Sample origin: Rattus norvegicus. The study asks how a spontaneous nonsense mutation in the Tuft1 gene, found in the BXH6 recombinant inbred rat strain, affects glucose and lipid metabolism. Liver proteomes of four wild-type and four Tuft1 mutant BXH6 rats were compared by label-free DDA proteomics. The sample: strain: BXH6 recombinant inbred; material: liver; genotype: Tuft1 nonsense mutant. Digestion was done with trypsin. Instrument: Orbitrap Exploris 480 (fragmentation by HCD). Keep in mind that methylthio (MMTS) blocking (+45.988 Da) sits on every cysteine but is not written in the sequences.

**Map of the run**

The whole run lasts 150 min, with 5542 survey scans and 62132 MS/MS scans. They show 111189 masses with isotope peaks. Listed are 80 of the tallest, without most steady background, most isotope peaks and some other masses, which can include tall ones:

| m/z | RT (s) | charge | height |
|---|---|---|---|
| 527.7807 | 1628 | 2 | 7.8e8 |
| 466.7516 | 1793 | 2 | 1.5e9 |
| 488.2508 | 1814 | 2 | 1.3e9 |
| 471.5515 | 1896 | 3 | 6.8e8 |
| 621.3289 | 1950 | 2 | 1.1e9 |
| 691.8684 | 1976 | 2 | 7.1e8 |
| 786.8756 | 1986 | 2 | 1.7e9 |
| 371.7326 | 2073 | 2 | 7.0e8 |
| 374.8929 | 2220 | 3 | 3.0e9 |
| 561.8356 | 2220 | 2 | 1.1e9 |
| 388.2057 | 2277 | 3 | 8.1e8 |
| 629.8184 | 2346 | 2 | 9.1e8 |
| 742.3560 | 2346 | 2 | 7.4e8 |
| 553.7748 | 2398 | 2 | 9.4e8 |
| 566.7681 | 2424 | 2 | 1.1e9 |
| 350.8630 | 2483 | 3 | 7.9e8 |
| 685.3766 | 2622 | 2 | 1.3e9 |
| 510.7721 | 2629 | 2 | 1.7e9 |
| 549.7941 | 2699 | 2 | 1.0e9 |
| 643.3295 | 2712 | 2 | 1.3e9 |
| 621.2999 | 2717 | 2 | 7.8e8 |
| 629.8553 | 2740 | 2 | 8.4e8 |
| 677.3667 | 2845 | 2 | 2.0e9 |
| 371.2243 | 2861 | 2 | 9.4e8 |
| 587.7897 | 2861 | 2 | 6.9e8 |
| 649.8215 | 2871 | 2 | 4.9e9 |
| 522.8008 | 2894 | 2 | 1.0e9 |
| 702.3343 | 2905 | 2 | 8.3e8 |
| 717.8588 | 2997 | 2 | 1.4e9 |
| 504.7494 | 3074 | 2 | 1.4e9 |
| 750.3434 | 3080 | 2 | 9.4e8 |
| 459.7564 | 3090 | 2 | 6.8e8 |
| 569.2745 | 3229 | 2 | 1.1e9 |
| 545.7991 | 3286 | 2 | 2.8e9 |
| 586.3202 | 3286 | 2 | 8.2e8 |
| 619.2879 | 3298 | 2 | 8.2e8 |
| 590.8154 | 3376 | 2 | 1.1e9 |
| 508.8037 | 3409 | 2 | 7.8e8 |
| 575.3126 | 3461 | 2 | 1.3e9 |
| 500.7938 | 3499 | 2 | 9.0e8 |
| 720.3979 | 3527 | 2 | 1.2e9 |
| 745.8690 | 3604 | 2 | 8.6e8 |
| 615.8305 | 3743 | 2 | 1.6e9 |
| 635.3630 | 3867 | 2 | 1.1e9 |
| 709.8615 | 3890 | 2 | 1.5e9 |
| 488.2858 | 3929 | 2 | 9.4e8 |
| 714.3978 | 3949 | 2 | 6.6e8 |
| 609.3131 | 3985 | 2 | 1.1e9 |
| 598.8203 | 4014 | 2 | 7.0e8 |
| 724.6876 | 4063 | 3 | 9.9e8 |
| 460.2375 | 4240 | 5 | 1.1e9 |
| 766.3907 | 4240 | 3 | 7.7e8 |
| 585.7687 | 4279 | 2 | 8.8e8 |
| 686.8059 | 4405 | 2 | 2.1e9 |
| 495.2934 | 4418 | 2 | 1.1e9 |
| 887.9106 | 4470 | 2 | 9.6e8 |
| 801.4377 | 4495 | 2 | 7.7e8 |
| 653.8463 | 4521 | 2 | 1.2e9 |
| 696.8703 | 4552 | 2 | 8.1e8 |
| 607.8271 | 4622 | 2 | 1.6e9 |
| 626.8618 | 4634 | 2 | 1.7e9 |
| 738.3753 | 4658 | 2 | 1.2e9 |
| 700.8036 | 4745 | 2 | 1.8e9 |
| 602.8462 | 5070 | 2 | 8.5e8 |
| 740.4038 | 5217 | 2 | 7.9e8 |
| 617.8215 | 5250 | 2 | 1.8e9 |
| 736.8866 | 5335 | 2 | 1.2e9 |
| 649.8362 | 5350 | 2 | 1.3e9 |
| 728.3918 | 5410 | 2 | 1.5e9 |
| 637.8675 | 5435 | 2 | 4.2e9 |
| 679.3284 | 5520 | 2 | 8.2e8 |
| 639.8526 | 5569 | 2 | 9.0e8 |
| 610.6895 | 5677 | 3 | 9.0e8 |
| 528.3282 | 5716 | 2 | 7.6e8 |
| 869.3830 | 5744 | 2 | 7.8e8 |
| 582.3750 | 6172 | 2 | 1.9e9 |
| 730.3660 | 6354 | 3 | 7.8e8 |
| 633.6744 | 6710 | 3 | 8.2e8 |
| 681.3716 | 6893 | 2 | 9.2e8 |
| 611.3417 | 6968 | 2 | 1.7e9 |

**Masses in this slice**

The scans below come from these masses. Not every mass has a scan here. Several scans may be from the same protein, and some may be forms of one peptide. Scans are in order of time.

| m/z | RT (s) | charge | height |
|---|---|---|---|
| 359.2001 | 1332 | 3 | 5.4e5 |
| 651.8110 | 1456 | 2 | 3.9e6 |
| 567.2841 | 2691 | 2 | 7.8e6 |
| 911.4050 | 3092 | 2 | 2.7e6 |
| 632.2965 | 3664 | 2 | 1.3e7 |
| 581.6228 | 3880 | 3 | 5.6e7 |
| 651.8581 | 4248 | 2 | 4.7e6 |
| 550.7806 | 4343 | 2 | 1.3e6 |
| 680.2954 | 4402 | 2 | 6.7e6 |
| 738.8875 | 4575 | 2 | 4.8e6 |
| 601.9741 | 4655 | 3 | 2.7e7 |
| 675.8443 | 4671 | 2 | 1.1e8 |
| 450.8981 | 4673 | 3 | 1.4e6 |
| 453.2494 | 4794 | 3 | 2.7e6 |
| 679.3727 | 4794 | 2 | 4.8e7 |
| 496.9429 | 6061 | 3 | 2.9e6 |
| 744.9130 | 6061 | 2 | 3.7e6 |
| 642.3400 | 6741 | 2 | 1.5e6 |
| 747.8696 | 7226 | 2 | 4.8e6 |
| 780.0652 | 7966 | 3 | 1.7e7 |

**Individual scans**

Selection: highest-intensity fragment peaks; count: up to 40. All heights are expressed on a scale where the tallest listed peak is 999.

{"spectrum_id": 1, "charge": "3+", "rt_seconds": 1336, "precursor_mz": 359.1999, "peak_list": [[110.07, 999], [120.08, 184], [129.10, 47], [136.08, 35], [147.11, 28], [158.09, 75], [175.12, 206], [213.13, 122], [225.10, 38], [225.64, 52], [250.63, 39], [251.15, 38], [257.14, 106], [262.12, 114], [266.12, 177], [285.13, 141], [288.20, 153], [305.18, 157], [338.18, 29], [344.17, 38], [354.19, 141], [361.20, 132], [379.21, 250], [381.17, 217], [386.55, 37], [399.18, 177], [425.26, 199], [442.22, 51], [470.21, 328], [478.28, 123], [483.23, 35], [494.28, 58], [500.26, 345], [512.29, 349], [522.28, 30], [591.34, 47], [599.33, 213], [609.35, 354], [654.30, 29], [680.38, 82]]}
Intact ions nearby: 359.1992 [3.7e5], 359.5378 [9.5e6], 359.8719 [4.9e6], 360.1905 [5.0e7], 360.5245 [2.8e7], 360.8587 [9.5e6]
Labelled peaks: 175.12 [y(1) +R] | 494.28 [y(3) +YR] | 591.34 [y(4) +P] | 251.15 [b(2) +HL] | 338.18 [b(3) +S] | 158.09 [y(1)-NH3] | 110.07 [Imm-H] | 120.08 [Imm-F] | 136.08 [Imm-Y]
Proposed peptide: HLSFPYRR (good)
From: Mitochondrial assembly of ribosomal large subunit 1 (Malsu1, D3ZZ37)
Looks chimeric with: HFNAPSHIR [z=3] - 285.13 [b(2)] | 288.20 [y(2)] | 399.18 [b(3)] | 425.26 [y(3)] | 470.21 [b(4)] | 512.29 [y(4)] | 609.35 [y(5)] | 654.30 [b(6)] | 680.38 [y(6)]

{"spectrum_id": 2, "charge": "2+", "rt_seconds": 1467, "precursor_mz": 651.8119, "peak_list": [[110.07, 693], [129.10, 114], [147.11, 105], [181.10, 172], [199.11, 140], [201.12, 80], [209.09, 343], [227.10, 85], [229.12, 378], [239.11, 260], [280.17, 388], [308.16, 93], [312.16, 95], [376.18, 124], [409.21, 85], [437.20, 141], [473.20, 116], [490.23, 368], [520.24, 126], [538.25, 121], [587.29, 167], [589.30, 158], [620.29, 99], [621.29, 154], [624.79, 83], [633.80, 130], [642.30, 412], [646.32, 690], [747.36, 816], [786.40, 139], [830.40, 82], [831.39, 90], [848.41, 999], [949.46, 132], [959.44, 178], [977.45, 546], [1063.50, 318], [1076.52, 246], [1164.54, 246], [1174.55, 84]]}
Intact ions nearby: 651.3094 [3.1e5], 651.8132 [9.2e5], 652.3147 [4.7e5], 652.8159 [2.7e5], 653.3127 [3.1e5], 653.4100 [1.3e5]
Labelled peaks: 147.11 [y(1) +K] | 376.18 [y(3) +ND] | 490.23 [y(4) +N] | 589.30 [y(5) +V] | 646.32 [y(6) +G] | 747.36 [y(7) +T] | 848.41 [y(8) +T] | 977.45 [y(9) +E] | 1076.52 [y(10) +V] | 587.29 [y(11)²⁺ +P] | 227.10 [b(2) +EP] | 129.10 [y(1)-H2O] | 473.20 [y(4)-NH3] | 830.40 [y(8)-H2O] | 831.39 [y(8)-NH3] | 959.44 [y(9)-H2O] | 209.09 [b(2)-H2O] | 308.16 [b(3)-H2O] | 437.20 [b(4)-H2O] | 538.25 [b(5)-H2O] | 199.11 [a(2)] | 201.12 [int. VE-CO] | 229.12 [int. VE]
Proposed peptide: EPVETTGVNNDK (firm)
From: Anamorsin (Ciapin1, Q5XID1)

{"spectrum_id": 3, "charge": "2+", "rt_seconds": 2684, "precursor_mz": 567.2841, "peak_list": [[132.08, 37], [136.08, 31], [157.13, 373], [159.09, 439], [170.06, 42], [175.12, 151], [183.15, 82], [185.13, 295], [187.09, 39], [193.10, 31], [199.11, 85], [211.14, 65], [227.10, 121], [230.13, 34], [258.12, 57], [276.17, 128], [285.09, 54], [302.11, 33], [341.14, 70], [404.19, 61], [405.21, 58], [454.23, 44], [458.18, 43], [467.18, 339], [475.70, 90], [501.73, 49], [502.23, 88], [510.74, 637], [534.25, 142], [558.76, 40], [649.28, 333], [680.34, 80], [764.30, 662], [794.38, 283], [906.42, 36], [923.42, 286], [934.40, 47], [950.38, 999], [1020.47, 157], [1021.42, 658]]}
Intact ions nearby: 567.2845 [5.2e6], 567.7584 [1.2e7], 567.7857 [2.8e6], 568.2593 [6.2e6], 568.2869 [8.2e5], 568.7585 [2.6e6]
Labelled peaks: 175.12 [y(1) +R] | 404.19 [y(3) +ND] | 680.34 [y(5) +LY] | 794.38 [y(6) +N] | 923.42 [y(7) +E] | 1020.47 [y(8) +P] | 510.74 [y(8)²⁺] | 211.14 [b(2) +LP] | 454.23 [b(4) +EN] | 501.73 [y(8)-H2O²⁺] | 502.23 [y(8)-NH3²⁺] | 183.15 [a(2)] | 558.76 [parent-NH3²⁺] | 341.14 [int. PEN] | 136.08 [Imm-Y]
Proposed peptide: LPENLYNDR (firm)
From: Cytochrome b-c1 complex subunit 7 (Uqcrb, K3W4V0)
Looks chimeric with: IAWDDEETR [z=2] - 185.13 [b(2)] | 276.17 [y(2)] | 405.21 [y(3)] | 534.25 [y(4)] | 649.28 [y(5)] | 764.30 [y(6)] | 950.38 [y(7)] | 1021.42 [y(8)]

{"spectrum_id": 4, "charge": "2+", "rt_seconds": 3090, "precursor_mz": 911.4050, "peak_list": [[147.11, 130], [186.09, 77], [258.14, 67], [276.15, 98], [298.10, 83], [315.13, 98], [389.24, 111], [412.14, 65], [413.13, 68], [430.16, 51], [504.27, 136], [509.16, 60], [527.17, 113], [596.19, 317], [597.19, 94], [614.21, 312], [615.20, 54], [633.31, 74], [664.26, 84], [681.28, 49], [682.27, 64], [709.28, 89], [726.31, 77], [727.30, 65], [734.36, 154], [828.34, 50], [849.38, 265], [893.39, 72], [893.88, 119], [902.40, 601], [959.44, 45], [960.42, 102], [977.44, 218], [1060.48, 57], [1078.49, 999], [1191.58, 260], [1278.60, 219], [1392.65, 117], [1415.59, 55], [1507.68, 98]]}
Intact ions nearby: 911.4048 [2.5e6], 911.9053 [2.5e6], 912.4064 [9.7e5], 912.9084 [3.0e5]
Labelled peaks: 147.11 [y(1) +K] | 276.15 [y(2) +E] | 389.24 [y(3) +L] | 504.27 [y(4) +D] | 633.31 [y(5) +E] | 734.36 [y(6) +T] | 849.38 [y(7) +D] | 977.44 [y(8) +Q] | 1078.49 [y(9) +T] | 1191.58 [y(10) +I] | 1278.60 [y(11) +S] | 1392.65 [y(12) +N] | 1507.68 [y(13) +D] | 186.09 [b(2) +QG] | 315.13 [b(3) +E] | 430.16 [b(4) +D] | 258.14 [y(2)-H2O] | 959.44 [y(8)-H2O] | 960.42 [y(8)-NH3] | 1060.48 [y(9)-H2O] | 298.10 [b(3)-NH3] | 413.13 [b(4)-NH3] | 527.17 [b(5)-NH3] | 614.21 [b(6)-NH3] | 726.31 [b(7)-H2O] | 727.30 [b(7)-NH3] | 828.34 [b(8)-NH3] | 902.40 [parent-H2O²⁺]
Proposed peptide: QGEDNSITQDTEDLEK (firm)
From: Protein LYRIC (Mtdh, Q9Z1W6)

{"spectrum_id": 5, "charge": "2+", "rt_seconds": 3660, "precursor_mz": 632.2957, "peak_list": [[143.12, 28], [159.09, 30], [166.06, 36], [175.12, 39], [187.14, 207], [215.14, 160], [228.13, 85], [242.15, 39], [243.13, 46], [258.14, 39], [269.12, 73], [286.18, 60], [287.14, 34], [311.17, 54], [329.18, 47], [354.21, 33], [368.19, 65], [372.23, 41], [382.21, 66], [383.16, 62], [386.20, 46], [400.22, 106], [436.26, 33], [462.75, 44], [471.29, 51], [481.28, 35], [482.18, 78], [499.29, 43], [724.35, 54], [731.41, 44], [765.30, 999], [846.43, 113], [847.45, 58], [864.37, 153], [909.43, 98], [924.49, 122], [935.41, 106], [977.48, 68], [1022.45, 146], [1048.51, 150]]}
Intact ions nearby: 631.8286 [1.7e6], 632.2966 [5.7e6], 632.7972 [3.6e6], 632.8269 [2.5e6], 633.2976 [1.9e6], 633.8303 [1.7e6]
Labelled peaks: 175.12 [y(1) +R] | 482.18 [y(4) +ACS] | 765.30 [y(7) +PAD] | 383.16 [y(7)²⁺] | 864.37 [y(8) +V] | 935.41 [y(9) +A] | 242.15 [b(3) +AGL] | 329.18 [b(4) +S] | 400.22 [b(5) +A] | 499.29 [b(6) +V] | 311.17 [b(4)-H2O] | 382.21 [b(5)-H2O] | 481.28 [b(6)-H2O] | 372.23 [a(5)] | 471.29 [a(6)] | 258.14 [int. GLS]
Proposed peptide: AGLSAVPADACSR (firm)
From: N-acylneuraminate cytidylyltransferase (Cmas, F7F0E0)

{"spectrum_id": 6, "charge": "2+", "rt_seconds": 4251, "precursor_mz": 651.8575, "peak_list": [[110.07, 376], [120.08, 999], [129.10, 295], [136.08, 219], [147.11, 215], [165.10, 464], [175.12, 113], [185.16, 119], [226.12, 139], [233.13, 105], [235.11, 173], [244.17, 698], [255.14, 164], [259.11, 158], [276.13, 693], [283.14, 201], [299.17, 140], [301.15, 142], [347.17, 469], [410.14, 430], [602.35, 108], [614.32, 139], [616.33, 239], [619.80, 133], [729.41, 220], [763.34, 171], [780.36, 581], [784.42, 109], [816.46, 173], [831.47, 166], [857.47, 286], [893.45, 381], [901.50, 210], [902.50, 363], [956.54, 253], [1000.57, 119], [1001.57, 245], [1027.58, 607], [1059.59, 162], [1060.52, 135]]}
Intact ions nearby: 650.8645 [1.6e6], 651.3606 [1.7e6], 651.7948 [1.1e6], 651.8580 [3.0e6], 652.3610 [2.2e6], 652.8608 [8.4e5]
Labelled peaks: 147.11 [y(1) +K] | 244.17 [y(2) +P] | 616.33 [y(6)] | 729.41 [y(7) +I] | 857.47 [y(8) +Q] | 956.54 [y(9) +V] | 1027.58 [y(10) +A] | 276.13 [b(2) +FQ] | 347.17 [b(3) +A] | 129.10 [y(1)-H2O] | 259.11 [b(2)-NH3] | 299.17 [int. QAV] | 120.08 [Imm-F]
Proposed peptide: FQAVQISGLDPK (firm)
From: Peptide deformylase (Pdf, F1LVY9)

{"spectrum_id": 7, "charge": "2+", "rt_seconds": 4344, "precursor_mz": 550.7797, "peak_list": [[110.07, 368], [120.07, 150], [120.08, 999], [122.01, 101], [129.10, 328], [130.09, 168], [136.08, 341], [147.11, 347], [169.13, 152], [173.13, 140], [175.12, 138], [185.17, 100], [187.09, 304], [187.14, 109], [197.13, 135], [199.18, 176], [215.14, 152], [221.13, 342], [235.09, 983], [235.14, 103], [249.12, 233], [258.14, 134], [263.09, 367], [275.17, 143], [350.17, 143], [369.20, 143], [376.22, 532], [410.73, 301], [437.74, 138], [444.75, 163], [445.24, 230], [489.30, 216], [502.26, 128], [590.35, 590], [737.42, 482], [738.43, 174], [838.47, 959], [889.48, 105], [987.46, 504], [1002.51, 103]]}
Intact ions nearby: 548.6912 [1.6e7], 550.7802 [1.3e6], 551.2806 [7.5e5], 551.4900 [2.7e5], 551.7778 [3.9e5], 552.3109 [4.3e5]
Labelled peaks: 147.11 [y(1) +K] | 275.17 [y(2) +Q] | 376.22 [y(3) +T] | 489.30 [y(4) +I] | 590.35 [y(5) +T] | 737.42 [y(6) +F] | 838.47 [y(7) +T] | 987.46 [y(8) +C] | 263.09 [b(2) +LC] | 129.10 [y(1)-H2O] | 130.09 [y(1)-NH3] | 258.14 [y(2)-NH3] | 410.73 [y(7)-H2O²⁺] | 235.09 [a(2)] | 187.14 [int. TI-CO] | 197.13 [int. TI-H2O] | 215.14 [int. TI] | 221.13 [int. TF-CO] | 249.12 [int. TF] | 350.17 [int. TFT] | 120.08 [Imm-F]
Proposed peptide: LCTFTITQK (firm)
From: E3 ubiquitin-protein ligase UBR4 (Ubr4, Q2TL32)

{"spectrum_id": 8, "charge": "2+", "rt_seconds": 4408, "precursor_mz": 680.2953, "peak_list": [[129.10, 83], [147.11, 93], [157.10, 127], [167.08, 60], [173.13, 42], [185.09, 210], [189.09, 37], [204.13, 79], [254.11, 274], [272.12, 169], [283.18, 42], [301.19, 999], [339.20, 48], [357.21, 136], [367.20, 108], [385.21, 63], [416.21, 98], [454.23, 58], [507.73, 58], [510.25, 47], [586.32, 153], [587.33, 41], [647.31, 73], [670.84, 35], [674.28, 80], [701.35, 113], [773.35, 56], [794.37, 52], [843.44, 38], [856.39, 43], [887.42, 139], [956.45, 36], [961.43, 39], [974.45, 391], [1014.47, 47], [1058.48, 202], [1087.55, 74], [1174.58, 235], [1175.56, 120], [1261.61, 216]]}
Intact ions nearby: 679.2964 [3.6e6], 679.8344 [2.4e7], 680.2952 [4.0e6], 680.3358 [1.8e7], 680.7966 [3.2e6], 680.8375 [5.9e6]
Labelled peaks: 510.25 [y(4)] | 647.31 [y(5) +H] | 794.37 [y(6) +F] | 1014.47 [y(8) +GY] | 507.73 [y(8)²⁺] | 189.09 [a(2)]
Proposed peptide: DTEGYFHFMGR (good)
From: Acyl-coenzyme A synthetase ACSM2, mitochondrial (Acsm2, O70490)

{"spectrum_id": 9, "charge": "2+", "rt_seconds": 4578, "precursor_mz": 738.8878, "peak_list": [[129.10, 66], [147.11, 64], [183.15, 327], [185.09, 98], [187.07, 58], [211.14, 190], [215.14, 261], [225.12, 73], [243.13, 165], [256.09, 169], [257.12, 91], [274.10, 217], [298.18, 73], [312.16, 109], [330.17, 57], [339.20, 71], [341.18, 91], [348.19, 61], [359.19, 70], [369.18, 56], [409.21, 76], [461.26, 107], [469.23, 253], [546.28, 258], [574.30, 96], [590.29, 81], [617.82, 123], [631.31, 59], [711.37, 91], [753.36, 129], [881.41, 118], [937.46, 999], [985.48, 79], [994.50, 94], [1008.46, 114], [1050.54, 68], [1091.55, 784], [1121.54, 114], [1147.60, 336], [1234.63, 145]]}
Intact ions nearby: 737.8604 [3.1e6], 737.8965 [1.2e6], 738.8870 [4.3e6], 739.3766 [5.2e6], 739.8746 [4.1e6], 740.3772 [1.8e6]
Labelled peaks: 147.11 [y(1) +K] | 348.19 [y(3) +SN] | 711.37 [y(6) +SYL] | 937.46 [y(8) +PE] | 469.23 [y(8)²⁺] | 1050.54 [y(9) +L] | 1147.60 [y(10) +P] | 574.30 [y(10)²⁺] | 1234.63 [y(11) +S] | 617.82 [y(11)²⁺] | 243.13 [b(2) +EL] | 330.17 [b(3) +S] | 129.10 [y(1)-H2O] | 225.12 [b(2)-H2O] | 312.16 [b(3)-H2O] | 409.21 [b(4)-H2O] | 215.14 [a(2)] | 183.15 [int. PL-CO] | 185.09 [int. SP] | 211.14 [int. PL] | 298.18 [int. LSP]
Proposed peptide: ELSPLPESYLSNK (firm)
From: Similar to dJ881L22.2 (Novel protein) (Predicted), isoform CRA_a (Fitm2, A6JX31)
Looks chimeric with: EGSLPLQYEWQK [z=2] - 187.07 [b(2)] | 274.10 [b(3)] | 590.29 [y(4)] | 753.36 [y(5)] | 881.41 [y(6)] | 994.50 [y(7)] | 1091.55 [y(8)]

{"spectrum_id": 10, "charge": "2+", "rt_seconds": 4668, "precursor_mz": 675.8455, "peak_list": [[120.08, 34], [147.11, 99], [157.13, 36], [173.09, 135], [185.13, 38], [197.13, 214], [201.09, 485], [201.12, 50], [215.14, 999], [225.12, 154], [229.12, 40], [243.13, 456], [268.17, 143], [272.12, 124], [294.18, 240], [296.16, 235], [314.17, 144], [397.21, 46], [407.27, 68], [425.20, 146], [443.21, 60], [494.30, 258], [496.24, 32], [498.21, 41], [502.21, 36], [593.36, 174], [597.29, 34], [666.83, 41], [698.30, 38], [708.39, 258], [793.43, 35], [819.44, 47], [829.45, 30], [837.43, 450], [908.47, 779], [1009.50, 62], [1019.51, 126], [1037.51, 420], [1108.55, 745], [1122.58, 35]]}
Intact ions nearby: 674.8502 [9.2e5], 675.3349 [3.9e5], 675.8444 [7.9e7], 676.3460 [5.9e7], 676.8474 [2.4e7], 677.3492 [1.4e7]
Labelled peaks: 147.11 [y(1) +K] | 294.18 [y(2) +F] | 407.27 [y(3) +I] | 494.30 [y(4) +S] | 593.36 [y(5) +V] | 708.39 [y(6) +D] | 837.43 [y(7) +E] | 908.47 [y(8) +A] | 1037.51 [y(9) +E] | 1108.55 [y(10) +A] | 243.13 [b(2) +EL] | 314.17 [b(3) +A] | 443.21 [b(4) +E] | 1019.51 [y(9)-H2O] | 225.12 [b(2)-H2O] | 296.16 [b(3)-H2O] | 425.20 [b(4)-H2O] | 496.24 [b(5)-H2O] | 215.14 [a(2)] | 157.13 [int. LA-CO] | 173.09 [int. AE-CO] | 185.13 [int. LA] | 201.09 [int. AE] | 201.12 [int. SI] | 272.12 [int. AEA] | 120.08 [Imm-F]
Proposed peptide: ELAEAEDVSIFK (firm)
From: ATP synthase F(0) complex subunit e, mitochondrial (Atp5me, P29419)

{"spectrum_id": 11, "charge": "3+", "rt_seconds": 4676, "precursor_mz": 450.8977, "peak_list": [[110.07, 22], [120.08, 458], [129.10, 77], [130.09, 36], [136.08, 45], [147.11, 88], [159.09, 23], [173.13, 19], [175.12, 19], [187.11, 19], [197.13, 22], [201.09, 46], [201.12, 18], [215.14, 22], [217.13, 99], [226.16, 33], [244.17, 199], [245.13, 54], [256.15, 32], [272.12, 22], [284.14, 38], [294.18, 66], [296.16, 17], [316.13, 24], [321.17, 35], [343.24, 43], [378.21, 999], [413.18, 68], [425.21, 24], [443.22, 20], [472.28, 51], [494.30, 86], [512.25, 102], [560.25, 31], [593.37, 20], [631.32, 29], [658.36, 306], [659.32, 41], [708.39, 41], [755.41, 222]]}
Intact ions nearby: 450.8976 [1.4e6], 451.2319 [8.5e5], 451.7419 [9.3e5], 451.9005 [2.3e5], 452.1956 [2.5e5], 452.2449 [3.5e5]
The same neutral mass as scan 10, in a different charge state and at about the same time. Shared peaks include scan 10's y(1), y(2), y(4), y(5) and y(6).
Labelled peaks: 147.11 [y(1) +K] | 294.18 [y(2) +F] | 494.30 [y(4) +SI] | 593.37 [y(5) +V] | 708.39 [y(6) +D] | 129.10 [y(1)-H2O] | 130.09 [y(1)-NH3] | 296.16 [b(3)-H2O] | 425.21 [b(4)-H2O] | 215.14 [a(2)] | 272.12 [int. AEA] | 120.08 [Imm-F]
Proposed peptide: ELAEAEDVSIFK (firm)
From: ATP synthase F(0) complex subunit e, mitochondrial (Atp5me, P29419)

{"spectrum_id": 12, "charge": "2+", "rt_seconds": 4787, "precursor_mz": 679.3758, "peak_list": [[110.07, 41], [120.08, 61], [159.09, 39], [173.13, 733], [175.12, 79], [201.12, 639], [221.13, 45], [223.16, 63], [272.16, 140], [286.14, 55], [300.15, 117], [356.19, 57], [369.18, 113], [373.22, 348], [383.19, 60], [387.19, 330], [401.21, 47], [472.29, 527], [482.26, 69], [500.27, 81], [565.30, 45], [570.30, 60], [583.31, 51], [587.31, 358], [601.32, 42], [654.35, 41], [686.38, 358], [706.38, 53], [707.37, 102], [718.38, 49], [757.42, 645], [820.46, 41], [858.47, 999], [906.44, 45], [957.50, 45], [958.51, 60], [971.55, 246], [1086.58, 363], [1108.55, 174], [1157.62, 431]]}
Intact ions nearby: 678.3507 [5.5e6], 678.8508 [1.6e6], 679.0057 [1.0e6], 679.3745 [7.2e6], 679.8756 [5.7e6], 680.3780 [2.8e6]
Labelled peaks: 175.12 [y(1) +R] | 373.22 [y(3) +PT] | 472.29 [y(4) +V] | 587.31 [y(5) +D] | 686.38 [y(6) +V] | 757.42 [y(7) +A] | 858.47 [y(8) +T] | 971.55 [y(9) +L] | 1086.58 [y(10) +D] | 1157.62 [y(11) +A] | 201.12 [b(2) +SL] | 272.16 [b(3) +A] | 387.19 [b(4) +D] | 500.27 [b(5) +L] | 601.32 [b(6) +T] | 356.19 [y(3)-NH3] | 570.30 [y(11)-H2O²⁺] | 369.18 [b(4)-H2O] | 482.26 [b(5)-H2O] | 583.31 [b(6)-H2O] | 654.35 [b(7)-H2O] | 173.13 [a(2)] | 286.14 [int. AVD] | 300.15 [int. LAD] | 401.21 [int. ADLT]
Proposed peptide: SLADLTAVDVPTR (firm)
From: NADH dehydrogenase [ubiquinone] iron-sulfur protein 3, mitochondrial (Ndufs3, D3ZG43)

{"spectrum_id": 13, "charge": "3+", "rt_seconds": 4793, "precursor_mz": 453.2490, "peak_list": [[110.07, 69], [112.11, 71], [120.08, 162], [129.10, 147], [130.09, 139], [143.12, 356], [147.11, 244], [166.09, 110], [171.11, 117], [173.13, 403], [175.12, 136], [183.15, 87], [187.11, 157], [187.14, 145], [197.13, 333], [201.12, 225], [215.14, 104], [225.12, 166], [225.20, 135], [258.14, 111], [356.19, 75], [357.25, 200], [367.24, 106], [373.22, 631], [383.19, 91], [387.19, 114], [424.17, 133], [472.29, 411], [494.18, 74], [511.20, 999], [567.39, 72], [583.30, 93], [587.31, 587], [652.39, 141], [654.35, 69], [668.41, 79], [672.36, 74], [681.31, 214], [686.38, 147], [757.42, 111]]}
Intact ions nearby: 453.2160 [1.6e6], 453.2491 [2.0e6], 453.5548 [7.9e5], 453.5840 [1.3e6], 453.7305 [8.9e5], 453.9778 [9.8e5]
Same neutral mass as scan 12, in a different charge state and at about the same time. Recurring here: that scan's b(2), b(4), y(1), y(3), y(4), y(5), y(6) and y(7).
Labelled peaks: 175.12 [y(1) +R] | 373.22 [y(3) +PT] | 187.11 [y(3)²⁺] | 472.29 [y(4) +V] | 587.31 [y(5) +D] | 686.38 [y(6) +V] | 757.42 [y(7) +A] | 201.12 [b(2) +SL] | 387.19 [b(4) +AD] | 672.36 [b(7) +LTA] | 356.19 [y(3)-NH3] | 583.30 [b(6)-H2O] | 654.35 [b(7)-H2O] | 173.13 [a(2)] | 143.12 [int. AV-CO] | 171.11 [int. AV] | 187.14 [int. LT-CO] | 197.13 [int. VP] | 215.14 [int. LT]
Proposed peptide: SLADLTAVDVPTR (firm)
From: NADH dehydrogenase [ubiquinone] iron-sulfur protein 3, mitochondrial (Ndufs3, D3ZG43)

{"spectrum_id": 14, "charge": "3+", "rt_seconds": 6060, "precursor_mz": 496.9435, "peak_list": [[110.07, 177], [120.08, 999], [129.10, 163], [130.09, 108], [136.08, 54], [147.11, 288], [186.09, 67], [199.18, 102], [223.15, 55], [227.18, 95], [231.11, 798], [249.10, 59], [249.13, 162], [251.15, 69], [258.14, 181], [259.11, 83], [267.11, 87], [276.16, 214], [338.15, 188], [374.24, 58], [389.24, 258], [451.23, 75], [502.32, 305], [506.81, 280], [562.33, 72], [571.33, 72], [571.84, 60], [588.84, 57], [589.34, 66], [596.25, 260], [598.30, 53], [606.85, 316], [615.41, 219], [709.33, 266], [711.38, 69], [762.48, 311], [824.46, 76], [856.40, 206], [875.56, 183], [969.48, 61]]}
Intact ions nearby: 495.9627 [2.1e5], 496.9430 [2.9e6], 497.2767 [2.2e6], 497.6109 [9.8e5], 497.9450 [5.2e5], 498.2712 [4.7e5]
Labelled peaks: 147.11 [y(1) +K] | 276.16 [y(2) +E] | 389.24 [y(3) +L] | 502.32 [y(4) +L] | 615.41 [y(5) +L] | 762.48 [y(6) +F] | 875.56 [y(7) +I] | 506.81 [y(8)²⁺ +H] | 571.33 [y(9)²⁺ +E] | 606.85 [y(10)²⁺ +A] | 129.10 [y(1)-H2O] | 130.09 [y(1)-NH3] | 258.14 [y(2)-H2O] | 562.33 [y(9)-H2O²⁺] | 259.11 [b(2)-H2O] | 596.25 [b(5)-H2O] | 709.33 [b(6)-H2O] | 856.40 [b(7)-H2O] | 969.48 [b(8)-H2O] | 249.13 [a(2)] | 199.18 [int. LL-CO] | 223.15 [int. HI-CO] | 227.18 [int. LL] | 251.15 [int. HI] | 267.11 [int. EH] | 338.15 [int. AEH] | 374.24 [int. IFL] | 451.23 [int. AEHI] | 110.07 [Imm-H] | 120.08 [Imm-F]
Proposed peptide: EFAEHIFLLLEK (firm)
From: N-acylneuraminate cytidylyltransferase (Cmas, F7F0E0)

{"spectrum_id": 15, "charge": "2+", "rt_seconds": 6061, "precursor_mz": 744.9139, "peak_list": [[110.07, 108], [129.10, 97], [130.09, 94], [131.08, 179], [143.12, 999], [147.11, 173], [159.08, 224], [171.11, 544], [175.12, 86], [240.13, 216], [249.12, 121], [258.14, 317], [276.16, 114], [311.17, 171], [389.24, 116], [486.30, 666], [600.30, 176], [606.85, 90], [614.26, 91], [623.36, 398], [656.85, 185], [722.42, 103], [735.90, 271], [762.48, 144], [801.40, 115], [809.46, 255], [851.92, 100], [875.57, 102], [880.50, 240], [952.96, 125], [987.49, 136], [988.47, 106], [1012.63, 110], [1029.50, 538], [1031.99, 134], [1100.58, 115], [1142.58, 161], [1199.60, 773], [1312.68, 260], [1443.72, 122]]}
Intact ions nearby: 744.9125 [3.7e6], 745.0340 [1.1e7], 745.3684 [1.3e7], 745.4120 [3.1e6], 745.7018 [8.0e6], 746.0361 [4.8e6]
Same neutral mass as scan 14, in a different charge state and at about the same time. Recurring here: scan 14's y(1), y(2), y(3), y(6), y(7) and y(10)²⁺.
Labelled peaks: 147.11 [y(1) +K] | 276.16 [y(2) +E] | 389.24 [y(3) +L] | 762.48 [y(6) +FLL] | 875.57 [y(7) +I] | 1012.63 [y(8) +H] | 606.85 [y(10)²⁺ +AE] | 614.26 [b(5)] | 987.49 [b(8) +IFL] | 1100.58 [b(9) +L] | 129.10 [y(1)-H2O] | 130.09 [y(1)-NH3] | 258.14 [y(2)-H2O] | 249.12 [a(2)] | 735.90 [parent-H2O²⁺] | 110.07 [Imm-H]
Proposed peptide: EFAEHIFLLLEK (firm)
From: N-acylneuraminate cytidylyltransferase (Cmas, F7F0E0)

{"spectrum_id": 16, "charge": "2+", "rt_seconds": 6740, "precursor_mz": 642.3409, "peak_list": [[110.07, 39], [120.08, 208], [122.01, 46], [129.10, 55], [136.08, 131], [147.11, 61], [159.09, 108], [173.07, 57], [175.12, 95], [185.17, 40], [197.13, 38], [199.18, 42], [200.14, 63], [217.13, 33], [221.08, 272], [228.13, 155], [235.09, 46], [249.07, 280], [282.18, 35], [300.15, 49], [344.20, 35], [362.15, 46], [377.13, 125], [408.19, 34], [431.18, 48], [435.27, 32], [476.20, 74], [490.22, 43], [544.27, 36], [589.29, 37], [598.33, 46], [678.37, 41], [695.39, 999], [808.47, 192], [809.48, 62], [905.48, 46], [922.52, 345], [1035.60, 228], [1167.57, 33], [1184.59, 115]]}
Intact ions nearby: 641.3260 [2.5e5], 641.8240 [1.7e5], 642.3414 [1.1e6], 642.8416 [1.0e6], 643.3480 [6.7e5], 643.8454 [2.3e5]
Labelled peaks: 175.12 [y(1) +R] | 435.27 [y(3) +FL] | 598.33 [y(4) +Y] | 695.39 [y(5) +P] | 808.47 [y(6) +L] | 922.52 [y(7) +N] | 1035.60 [y(8) +L] | 1184.59 [y(9) +C] | 249.07 [b(2) +VC] | 362.15 [b(3) +L] | 476.20 [b(4) +N] | 589.29 [b(5) +L] | 678.37 [y(5)-NH3] | 905.48 [y(7)-NH3] | 1167.57 [y(9)-NH3] | 221.08 [a(2)] | 200.14 [int. LN-CO] | 228.13 [int. LN] | 377.13 [int. CLN] | 408.19 [int. PYF] | 490.22 [int. CLNL] | 120.08 [Imm-F] | 136.08 [Imm-Y]
Proposed peptide: VCLNLPYFLR (firm)
From: E3 ubiquitin-protein ligase UBR4 (Ubr4, Q2TL32)

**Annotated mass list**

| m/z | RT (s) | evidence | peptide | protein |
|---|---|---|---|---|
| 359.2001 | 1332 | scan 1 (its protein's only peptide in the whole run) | HLSFPYRR | Malsu1 (rests on one peptide) |
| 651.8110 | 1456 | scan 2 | EPVETTGVNNDK | Ciapin1 |
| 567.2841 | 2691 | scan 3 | LPENLYNDR | Uqcrb |
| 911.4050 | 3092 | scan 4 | QGEDNSITQDTEDLEK | Mtdh |
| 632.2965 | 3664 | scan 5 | AGLSAVPADACSR | Cmas |
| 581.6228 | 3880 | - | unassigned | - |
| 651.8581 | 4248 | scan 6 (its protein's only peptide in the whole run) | FQAVQISGLDPK | Pdf (rests on one peptide) |
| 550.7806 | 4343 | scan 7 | LCTFTITQK | Ubr4 |
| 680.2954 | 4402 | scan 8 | DTEGYFHFMGR | Acsm2 |
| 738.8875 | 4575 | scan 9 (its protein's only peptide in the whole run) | ELSPLPESYLSNK | Fitm2 (rests on one peptide) |
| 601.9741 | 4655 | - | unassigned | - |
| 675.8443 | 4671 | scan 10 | ELAEAEDVSIFK | Atp5me |
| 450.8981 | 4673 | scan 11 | ELAEAEDVSIFK | Atp5me |
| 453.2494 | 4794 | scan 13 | SLADLTAVDVPTR | Ndufs3 |
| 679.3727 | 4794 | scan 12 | SLADLTAVDVPTR | Ndufs3 |
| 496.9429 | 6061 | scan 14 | EFAEHIFLLLEK | Cmas |
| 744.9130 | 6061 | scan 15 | EFAEHIFLLLEK | Cmas |
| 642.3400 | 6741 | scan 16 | VCLNLPYFLR | Ubr4 |
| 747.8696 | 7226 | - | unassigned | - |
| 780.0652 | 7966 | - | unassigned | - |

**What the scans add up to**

- Scans 5, 14 and 15: 2 peptides of N-acylneuraminate cytidylyltransferase (Cmas, F7F0E0). These scans cover residues 382-394 and 414-425 of its 432 residues.
- Scans 7 and 16: 2 peptides of E3 ubiquitin-protein ligase UBR4 (Ubr4, Q2TL32). These scans cover residues 259-268 and 1662-1670 of its 5194 residues.